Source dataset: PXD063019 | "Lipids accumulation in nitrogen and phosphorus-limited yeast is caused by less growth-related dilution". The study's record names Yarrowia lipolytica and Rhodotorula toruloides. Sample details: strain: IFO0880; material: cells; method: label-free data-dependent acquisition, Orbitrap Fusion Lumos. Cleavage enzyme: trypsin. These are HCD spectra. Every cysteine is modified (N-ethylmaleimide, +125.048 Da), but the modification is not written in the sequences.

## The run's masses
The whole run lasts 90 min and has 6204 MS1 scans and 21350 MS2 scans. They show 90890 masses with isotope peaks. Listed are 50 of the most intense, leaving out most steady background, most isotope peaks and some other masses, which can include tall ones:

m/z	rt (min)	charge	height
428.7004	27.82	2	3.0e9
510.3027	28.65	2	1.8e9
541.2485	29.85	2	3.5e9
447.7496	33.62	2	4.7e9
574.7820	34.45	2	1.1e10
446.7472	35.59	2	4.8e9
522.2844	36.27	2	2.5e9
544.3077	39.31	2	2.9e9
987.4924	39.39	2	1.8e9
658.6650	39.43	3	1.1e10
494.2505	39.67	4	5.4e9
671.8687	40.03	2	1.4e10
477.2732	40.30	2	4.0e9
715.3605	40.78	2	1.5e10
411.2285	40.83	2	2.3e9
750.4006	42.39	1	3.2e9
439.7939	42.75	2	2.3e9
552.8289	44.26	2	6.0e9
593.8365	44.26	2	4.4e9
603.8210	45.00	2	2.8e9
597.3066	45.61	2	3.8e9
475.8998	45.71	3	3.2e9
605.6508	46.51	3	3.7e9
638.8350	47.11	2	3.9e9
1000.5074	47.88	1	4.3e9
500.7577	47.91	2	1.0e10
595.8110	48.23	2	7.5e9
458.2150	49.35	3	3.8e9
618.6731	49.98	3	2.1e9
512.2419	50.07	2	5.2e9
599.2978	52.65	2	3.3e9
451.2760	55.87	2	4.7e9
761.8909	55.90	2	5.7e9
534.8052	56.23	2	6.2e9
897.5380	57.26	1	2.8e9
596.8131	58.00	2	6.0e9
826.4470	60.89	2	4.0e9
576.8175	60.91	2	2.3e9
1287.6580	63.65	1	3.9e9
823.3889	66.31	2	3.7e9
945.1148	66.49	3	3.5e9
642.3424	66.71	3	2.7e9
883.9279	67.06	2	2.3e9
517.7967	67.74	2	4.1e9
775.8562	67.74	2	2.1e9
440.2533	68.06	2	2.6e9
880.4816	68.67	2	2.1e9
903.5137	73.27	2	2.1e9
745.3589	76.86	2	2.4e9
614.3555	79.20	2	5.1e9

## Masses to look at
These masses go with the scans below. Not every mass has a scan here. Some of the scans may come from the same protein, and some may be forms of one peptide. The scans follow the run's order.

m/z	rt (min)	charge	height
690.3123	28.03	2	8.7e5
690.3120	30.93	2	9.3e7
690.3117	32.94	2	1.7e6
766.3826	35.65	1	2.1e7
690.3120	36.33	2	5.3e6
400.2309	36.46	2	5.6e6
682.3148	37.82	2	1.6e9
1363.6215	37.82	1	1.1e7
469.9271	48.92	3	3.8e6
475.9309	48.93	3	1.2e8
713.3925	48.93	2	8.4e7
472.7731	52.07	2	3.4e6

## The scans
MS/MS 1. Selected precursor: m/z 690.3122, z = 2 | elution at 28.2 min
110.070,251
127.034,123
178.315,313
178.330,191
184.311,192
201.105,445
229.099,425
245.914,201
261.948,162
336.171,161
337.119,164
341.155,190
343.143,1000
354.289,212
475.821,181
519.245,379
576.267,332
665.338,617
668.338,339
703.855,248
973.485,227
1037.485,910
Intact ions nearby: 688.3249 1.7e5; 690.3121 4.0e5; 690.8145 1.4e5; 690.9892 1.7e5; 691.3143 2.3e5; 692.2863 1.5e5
Peak identities:
y3+	341.16
y6+	665.34
y10+	1037.49
y10++	519.25
y11++	576.27
b2+	229.10
b3+	343.14
y10-CH4SO+	973.49
a2+	201.11
Imm-H	110.07
Candidates:
* PMNPM(+15.99)GAPQVHQG [leaning]

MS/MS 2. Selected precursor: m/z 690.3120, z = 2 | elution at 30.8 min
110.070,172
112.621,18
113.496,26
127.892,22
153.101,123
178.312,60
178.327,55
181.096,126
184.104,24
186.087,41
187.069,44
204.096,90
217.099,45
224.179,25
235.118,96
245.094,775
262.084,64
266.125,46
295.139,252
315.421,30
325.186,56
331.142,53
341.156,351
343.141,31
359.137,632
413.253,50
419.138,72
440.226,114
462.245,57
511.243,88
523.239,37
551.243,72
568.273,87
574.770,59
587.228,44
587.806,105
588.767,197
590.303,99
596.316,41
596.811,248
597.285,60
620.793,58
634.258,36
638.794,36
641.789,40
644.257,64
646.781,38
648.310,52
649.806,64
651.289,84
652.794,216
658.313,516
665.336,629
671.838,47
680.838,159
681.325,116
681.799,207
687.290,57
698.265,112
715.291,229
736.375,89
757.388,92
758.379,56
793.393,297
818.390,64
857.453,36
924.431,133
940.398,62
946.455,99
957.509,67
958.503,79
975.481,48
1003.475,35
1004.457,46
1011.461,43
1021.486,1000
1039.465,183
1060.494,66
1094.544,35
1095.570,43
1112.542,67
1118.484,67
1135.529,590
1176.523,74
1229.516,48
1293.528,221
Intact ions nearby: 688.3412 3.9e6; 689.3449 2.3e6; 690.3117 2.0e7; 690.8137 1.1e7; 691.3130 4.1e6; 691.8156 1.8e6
Peak identities:
y2+	204.10
y3+	341.16
y4+	440.23
y6+	665.34
y7+	736.38
y8+	793.39
y9+	924.43
y10+	1021.49
y10++	511.24
y11+	1135.53
y12++	641.79
b2+	245.09
b3+	359.14
b5+	587.23
b6+	644.26
b7+	715.29
b9+	940.40
b10+	1039.47
b11+	1176.52
b11++	588.77
b12++	652.79
y2-H2O+	186.09
y2-NH3+	187.07
y6-NH3+	648.31
y10-NH3+	1004.46
b2-CH4SO+	181.10
b3-CH4SO+	295.14
b7-CH4SO+	651.29
b7-NH3+	698.27
a2+	217.10
a3+	331.14
a7+	687.29
p-CH4SO++	658.31
p-NH3++	681.80
internal-M(+15.99)N	262.08
internal-HQ	266.13
internal-PQV	325.19
internal-NPM	343.14
internal-PQVH	462.25
internal-PQVHQ	590.30
Imm-H	110.07
Candidates:
* PM(+15.99)NPMGAPQVHQG [fairly confident]

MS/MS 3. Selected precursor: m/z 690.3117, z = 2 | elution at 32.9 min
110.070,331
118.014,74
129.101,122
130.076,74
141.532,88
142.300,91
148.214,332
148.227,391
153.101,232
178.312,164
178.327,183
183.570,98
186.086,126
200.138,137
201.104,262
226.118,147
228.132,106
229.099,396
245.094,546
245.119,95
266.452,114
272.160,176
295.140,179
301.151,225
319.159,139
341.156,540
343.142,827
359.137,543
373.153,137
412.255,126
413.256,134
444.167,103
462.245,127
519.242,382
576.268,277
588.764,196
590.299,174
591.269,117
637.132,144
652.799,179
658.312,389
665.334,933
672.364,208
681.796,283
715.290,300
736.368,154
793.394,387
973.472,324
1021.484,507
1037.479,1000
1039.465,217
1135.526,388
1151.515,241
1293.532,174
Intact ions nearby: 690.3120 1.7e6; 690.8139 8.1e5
Same precursor as scan 2, but 2 min later. A modification may sit on another residue here, which would move the fragments between the two sites. The peaks in common include that scan's b7+, b10+, b11++, b12++, y3+, y6+, y7+ and y8+.
Peak identities:
y3+	341.16
y6+	665.33
y7+	736.37
y8+	793.39
y10+	1037.48
y10++	519.24
y11+	1151.52
y11++	576.27
b2+	229.10
b3+	343.14
b7+	715.29
b10+	1039.47
b11++	588.76
b12++	652.80
y2-H2O+	186.09
a2+	201.10
p-CH4SO++	658.31
p-NH3++	681.80
internal-QV-CO	200.14
internal-PQ	226.12
internal-QV	228.13
internal-PM(+15.99)	245.09
internal-NPM(+15.99)	359.14
internal-PM(+15.99)GA	373.15
internal-PQVH	462.25
internal-PQVHQ	590.30
Imm-H	110.07
Candidates:
* PMNPM(+15.99)GAPQVHQG [fairly confident]
* PM(+15.99)NPMGAPQVHQG [doubtful]
Same sequence; the site is what is uncertain.

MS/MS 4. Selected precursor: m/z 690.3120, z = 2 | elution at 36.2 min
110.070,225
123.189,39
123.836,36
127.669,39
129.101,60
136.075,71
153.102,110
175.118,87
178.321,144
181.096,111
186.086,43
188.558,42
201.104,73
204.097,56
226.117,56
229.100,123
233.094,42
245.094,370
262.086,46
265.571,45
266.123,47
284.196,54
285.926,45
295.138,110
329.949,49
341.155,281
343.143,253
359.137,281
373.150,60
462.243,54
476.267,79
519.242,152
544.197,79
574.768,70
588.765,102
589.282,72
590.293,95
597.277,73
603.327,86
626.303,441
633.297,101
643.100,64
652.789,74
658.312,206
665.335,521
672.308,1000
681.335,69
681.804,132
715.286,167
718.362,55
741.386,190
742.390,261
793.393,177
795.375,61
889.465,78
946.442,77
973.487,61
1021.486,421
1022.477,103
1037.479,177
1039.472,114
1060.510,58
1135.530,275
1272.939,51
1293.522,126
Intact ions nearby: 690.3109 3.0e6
Same precursor as scan 2, but 5 min later. Recurring here: that scan's b11++, b12++, y2+, y3+, y6+, y8+, y10+ and y11+.
Peak identities:
y2+	204.10
y3+	341.16
y6+	665.34
y8+	793.39
y10+	1021.49
y11+	1135.53
b2+	245.09
b3+	359.14
b7+	715.29
b10+	1039.47
b11++	588.77
b12++	652.79
y2-H2O+	186.09
b2-CH4SO+	181.10
b3-CH4SO+	295.14
p-CH4SO++	658.31
p-NH3++	681.80
internal-GAP	226.12
internal-NPM	343.14
internal-PQVH	462.24
Imm-H	110.07
Candidates:
* PM(+15.99)NPMGAPQVHQG [leaning]
* PMNPM(+15.99)GAPQVHQG [doubtful]
Same sequence; the site is what is uncertain.

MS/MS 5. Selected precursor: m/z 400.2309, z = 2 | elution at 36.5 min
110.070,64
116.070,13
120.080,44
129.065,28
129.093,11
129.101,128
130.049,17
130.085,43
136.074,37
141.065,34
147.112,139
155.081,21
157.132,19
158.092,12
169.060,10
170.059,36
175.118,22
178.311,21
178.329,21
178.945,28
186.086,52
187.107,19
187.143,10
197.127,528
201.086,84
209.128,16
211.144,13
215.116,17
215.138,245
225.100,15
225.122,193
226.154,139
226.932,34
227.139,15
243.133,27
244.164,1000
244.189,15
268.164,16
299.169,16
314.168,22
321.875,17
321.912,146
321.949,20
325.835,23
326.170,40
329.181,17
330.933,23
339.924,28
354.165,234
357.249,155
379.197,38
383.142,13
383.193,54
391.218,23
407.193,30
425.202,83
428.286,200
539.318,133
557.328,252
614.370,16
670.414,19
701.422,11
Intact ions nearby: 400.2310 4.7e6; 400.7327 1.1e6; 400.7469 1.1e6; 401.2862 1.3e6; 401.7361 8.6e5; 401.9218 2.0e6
Peak identities:
y1+	147.11
y2+	244.16
y3+	357.25
y4+	428.29
y5+	557.33
y6+	670.41
b2+	243.13
y1-H2O+	129.10
y1-NH3+	130.09
y2-H2O+	226.15
y2-NH3+	227.14
y5-H2O+	539.32
b2-H2O+	225.12
b3-H2O+	354.17
b4-H2O+	425.20
a2+	215.14
internal-EA	201.09
internal-LP	211.14
internal-LEA	314.17
Candidates:
* ELEALPK [confident]

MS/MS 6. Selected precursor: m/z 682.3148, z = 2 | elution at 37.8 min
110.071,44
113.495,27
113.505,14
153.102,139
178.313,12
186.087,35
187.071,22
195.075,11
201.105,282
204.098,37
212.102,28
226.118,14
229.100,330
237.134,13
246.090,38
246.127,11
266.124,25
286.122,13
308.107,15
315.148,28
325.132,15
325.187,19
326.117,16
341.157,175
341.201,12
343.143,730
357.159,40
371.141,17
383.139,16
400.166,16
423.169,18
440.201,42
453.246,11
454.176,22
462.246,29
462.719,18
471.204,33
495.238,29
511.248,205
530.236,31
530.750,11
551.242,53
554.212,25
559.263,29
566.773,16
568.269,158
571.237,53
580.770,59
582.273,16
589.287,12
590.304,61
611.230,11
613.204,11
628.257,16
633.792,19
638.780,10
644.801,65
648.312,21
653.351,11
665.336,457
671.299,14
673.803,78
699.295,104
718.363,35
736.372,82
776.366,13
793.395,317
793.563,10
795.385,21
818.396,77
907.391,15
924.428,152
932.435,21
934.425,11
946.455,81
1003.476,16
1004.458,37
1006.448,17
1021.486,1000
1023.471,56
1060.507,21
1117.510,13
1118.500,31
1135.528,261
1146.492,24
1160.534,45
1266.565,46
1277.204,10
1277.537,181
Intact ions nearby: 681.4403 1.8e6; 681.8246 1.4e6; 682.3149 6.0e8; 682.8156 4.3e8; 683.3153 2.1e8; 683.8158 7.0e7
Against scan 3, the neutral mass is about 15.99 Da lighter. Recurring here: scan 3's b2+, b3+, y3+, y6+, y7+ and y8+. Shifted by that mass, divided by the ion's charge: that scan's b7+ to 699.30, b10+ to 1023.47, b11++ to 580.77, b12++ to 644.80, y10+ to 1021.49.
Peak identities:
y2+	204.10
y3+	341.16
y6+	665.34
y7+	736.37
y8+	793.40
y9+	924.43
y9++	462.72
y10+	1021.49
y10++	511.25
y11+	1135.53
y11++	568.27
y12+	1266.57
y12++	633.79
b2+	229.10
b3+	343.14
b4+	440.20
b5+	571.24
b6+	628.26
b7+	699.30
b10+	1023.47
b11+	1160.53
b11++	580.77
b12++	644.80
y2-H2O+	186.09
y2-NH3+	187.07
y6-NH3+	648.31
y8-NH3+	776.37
y10-NH3+	1004.46
y11-NH3+	1118.50
b3-H2O+	325.13
b3-NH3+	326.12
b4-NH3+	423.17
b5-NH3+	554.21
b6-NH3+	611.23
b10-NH3+	1006.45
a2+	201.11
a3+	315.15
a7+	671.30
p-NH3++	673.80
internal-NP	212.10
internal-PQ	226.12
internal-VH	237.13
internal-MN	246.09
internal-HQ	266.12
internal-PMG	286.12
internal-PQV	325.19
internal-PMGA	357.16
internal-NPMG	400.17
internal-PQVH	462.25
internal-PMGAPQ	582.27
internal-PQVHQ	590.30
Imm-H	110.07
Candidates:
* PMNPMGAPQVHQG [confident]

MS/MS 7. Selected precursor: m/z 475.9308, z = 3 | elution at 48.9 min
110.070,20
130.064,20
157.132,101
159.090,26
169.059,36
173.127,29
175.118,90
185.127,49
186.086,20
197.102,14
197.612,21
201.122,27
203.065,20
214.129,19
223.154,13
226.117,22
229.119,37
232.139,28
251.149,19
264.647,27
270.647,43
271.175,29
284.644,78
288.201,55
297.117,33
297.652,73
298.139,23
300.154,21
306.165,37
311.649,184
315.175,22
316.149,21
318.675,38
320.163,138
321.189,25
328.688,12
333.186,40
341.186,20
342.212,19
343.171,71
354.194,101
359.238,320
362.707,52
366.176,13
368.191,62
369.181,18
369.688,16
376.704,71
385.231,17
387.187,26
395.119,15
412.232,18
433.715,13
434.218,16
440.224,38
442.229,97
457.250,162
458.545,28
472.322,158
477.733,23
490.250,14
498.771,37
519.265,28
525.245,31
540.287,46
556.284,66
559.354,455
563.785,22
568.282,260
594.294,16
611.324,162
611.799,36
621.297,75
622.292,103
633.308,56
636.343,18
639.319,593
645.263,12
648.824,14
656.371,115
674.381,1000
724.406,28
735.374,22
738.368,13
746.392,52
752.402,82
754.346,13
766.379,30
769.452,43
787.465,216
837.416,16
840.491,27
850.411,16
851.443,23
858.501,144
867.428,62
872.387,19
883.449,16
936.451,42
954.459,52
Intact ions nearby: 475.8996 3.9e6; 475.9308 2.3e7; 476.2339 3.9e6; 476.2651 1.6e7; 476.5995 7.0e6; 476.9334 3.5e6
Peak identities:
y1+	175.12
y2+	288.20
y3+	359.24
y4+	472.32
y5+	559.35
y6+	674.38
y7+	787.47
y8+	858.50
b2+	214.13
b3+	343.17
b4+	440.22
b5+	568.28
b5++	284.64
b6+	639.32
b6++	320.16
b7+	752.40
b7++	376.70
b8+	867.43
b8++	434.22
b9+	954.46
b9++	477.73
y2-NH3+	271.18
y3-NH3+	342.21
y6-H2O+	656.37
y6-H2O++	328.69
y7-H2O+	769.45
y7-H2O++	385.23
y8-H2O+	840.49
b2-NH3+	197.10
b6-NH3+	622.29
b6-NH3++	311.65
b7-NH3+	735.37
b7-NH3++	368.19
b9-H2O+	936.45
a3+	315.18
a5+	540.29
a6+	611.32
a7+	724.41
internal-AL-CO	157.13
internal-SL-CO	173.13
internal-AL	185.13
internal-SL	201.12
internal-DS	203.07
internal-PQ	226.12
internal-LD	229.12
internal-LDS-H2O	298.14
internal-ALD	300.15
internal-LDS	316.15
internal-ALDS	387.19
Candidates:
* GREPQALDSLAIR [confident]
Probably co-isolated: EGQDIHINWTGR/3 at m/z 475.90, with y2+ 232.14, y3+ 333.19, y4+ 519.27, y5+ 633.31, y6+ 746.39, y7+ 883.45

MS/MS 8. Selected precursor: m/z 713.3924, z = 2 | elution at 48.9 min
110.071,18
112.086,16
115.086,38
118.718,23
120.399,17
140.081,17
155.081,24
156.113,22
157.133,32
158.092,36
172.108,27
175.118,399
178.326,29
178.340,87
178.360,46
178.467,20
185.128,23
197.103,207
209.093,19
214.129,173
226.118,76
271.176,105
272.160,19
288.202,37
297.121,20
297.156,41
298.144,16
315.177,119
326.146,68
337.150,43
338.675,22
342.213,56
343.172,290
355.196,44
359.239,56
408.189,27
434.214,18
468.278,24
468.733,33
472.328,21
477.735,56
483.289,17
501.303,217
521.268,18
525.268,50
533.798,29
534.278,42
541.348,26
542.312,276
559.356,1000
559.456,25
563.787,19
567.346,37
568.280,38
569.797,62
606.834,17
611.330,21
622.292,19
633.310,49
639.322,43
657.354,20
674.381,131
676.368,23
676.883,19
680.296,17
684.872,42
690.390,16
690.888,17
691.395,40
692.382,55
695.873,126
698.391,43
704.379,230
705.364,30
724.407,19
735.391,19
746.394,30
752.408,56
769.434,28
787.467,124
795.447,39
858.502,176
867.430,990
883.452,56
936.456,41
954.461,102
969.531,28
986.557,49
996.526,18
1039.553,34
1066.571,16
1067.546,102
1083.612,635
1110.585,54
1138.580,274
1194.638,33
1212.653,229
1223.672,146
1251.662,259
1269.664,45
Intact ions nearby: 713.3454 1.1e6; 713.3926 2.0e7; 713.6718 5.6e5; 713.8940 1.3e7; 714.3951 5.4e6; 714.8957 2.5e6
Same neutral mass as scan 7, at another charge and at about the same time. Shared peaks include that scan's y1+, y2+, y3+, y4+, y5+, y6+, y7+ and y8+.
Peak identities:
y1+	175.12
y2+	288.20
y3+	359.24
y4+	472.33
y5+	559.36
y6+	674.38
y7+	787.47
y8+	858.50
y9+	986.56
y10+	1083.61
y10++	542.31
y11+	1212.65
y11++	606.83
y12++	684.87
b2+	214.13
b3+	343.17
b5+	568.28
b6+	639.32
b7+	752.41
b8+	867.43
b8++	434.21
b9+	954.46
b9++	477.74
b10+	1067.55
b10++	534.28
b11+	1138.58
b11++	569.80
b12+	1251.66
y1-NH3+	158.09
y2-NH3+	271.18
y3-NH3+	342.21
y5-H2O+	541.35
y6-NH3+	657.35
y9-NH3+	969.53
y10-NH3++	533.80
y11-H2O+	1194.64
y12-NH3++	676.37
b2-NH3+	197.10
b3-NH3+	326.15
b6-NH3+	622.29
b9-H2O+	936.46
b9-H2O++	468.73
b10-H2O++	525.27
a3+	315.18
a7+	724.41
a10+	1039.55
a11+	1110.59
a12+	1223.67
p-H2O++	704.38
internal-AL-CO	157.13
internal-AL	185.13
internal-PQ	226.12
internal-SLA	272.16
internal-PQA	297.16
Imm-R-NH3	112.09
Candidates:
* GREPQALDSLAIR [confident]

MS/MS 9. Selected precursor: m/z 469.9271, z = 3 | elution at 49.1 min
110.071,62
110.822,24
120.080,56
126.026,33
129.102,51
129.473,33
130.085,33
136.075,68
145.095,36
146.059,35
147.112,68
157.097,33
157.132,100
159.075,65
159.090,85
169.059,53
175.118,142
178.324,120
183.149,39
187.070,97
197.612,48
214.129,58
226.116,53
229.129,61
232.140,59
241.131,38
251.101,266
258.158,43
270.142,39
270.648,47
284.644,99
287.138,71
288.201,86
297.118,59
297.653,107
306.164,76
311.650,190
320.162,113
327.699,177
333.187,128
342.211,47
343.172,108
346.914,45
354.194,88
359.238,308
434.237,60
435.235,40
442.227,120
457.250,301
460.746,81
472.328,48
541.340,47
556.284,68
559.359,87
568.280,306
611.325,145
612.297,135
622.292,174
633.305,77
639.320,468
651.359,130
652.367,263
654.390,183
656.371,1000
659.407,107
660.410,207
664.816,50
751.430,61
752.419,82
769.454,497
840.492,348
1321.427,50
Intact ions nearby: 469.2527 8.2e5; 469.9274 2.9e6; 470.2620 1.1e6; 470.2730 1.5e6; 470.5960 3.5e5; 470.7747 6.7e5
Relative to scan 8, this peptide measures about 18.01 Da lighter. Shared peaks include scan 8's b3+, b5+, b6+, y1+, y2+, y3+, y4+ and y5+. Shifted by that mass: scan 8's y6+ to 656.37, y7+ to 769.45, y8+ to 840.49.
Peak identities:
y1+	175.12
y2+	288.20
y3+	359.24
y4+	472.33
y5+	559.36
y6+	656.37
y7+	769.45
y8+	840.49
b2+	214.13
b3+	343.17
b5+	568.28
b5++	284.64
b6+	639.32
b6++	320.16
y3-NH3+	342.21
y5-H2O+	541.34
b6-NH3+	622.29
b6-NH3++	311.65
a6+	611.33
internal-PQ	226.12
Candidates:
* GREPQALD(-18.01)SLAIR [tentative]
* GREPQALDS(-18.01)LAIR [doubtful]
Same sequence; the site is what is uncertain.

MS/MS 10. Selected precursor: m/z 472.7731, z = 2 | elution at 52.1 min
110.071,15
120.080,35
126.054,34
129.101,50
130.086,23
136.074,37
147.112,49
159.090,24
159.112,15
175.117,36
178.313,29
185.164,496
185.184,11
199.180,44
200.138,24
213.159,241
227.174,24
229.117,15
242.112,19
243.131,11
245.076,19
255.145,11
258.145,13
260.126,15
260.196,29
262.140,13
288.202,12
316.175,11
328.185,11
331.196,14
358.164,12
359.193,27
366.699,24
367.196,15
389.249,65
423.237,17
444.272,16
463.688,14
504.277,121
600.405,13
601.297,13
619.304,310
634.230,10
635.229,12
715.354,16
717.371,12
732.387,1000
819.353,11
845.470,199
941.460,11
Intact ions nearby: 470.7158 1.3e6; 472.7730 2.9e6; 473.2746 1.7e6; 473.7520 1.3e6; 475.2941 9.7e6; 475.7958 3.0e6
Peak identities:
y1+	175.12
y2+	288.20
y3+	389.25
y4+	504.28
y5+	619.30
y6+	732.39
y6++	366.70
y7+	845.47
y7++	423.24
b2+	213.16
y5-H2O+	601.30
y6-NH3+	715.35
a2+	185.16
internal-LL-CO	199.18
internal-LL	227.17
internal-LD	229.12
Candidates:
* VLLDDTLR [confident]

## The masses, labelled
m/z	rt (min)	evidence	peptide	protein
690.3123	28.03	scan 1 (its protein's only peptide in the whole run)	PMNPM(+15.99)GAPQVHQG (uncertain)	Histone H2A (A0A061B3Q8), if the peptide is right (rests on one peptide)
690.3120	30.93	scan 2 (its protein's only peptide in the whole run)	PM(+15.99)NPMGAPQVHQG	Histone H2A (A0A061B3Q8) (rests on one peptide)
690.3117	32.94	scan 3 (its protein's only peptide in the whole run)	PMNPM(+15.99)GAPQVHQG (site uncertain)	Histone H2A (A0A061B3Q8) (rests on one peptide)
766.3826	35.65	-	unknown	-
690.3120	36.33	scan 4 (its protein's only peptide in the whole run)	PM(+15.99)NPMGAPQVHQG (site uncertain)	Histone H2A (A0A061B3Q8) (rests on one peptide)
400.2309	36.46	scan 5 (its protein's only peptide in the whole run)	ELEALPK	BY PROTMAP: gi|342319950|gb|EGU11895.1| Major Facilitator Superfamily protein [Rhodotorula glutinis ATCC 204091] (A0A0K3C9N6) (rests on one peptide)
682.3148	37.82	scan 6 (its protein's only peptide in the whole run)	PMNPMGAPQVHQG	Histone H2A (A0A061B3Q8) (rests on one peptide)
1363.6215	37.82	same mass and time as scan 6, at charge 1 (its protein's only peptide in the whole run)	PMNPMGAPQVHQG	Histone H2A (A0A061B3Q8) (rests on one peptide)
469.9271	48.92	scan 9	GREPQALD(-18.01)SLAIR (site uncertain)	RBR-type E3 ubiquitin transferase (A0A0K3CNY1)
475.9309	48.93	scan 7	GREPQALDSLAIR	RBR-type E3 ubiquitin transferase (A0A0K3CNY1)
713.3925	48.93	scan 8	GREPQALDSLAIR	RBR-type E3 ubiquitin transferase (A0A0K3CNY1)
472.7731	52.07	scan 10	VLLDDTLR	RBR-type E3 ubiquitin transferase (A0A0K3CNY1)

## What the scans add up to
- Scans 7, 8, 9 and 10: 2 peptides of RBR-type E3 ubiquitin transferase (FGENESH: predicted gene_9.93, A0A0K3CNY1). These scans cover residues 173-185 and 861-868 of its 885 residues.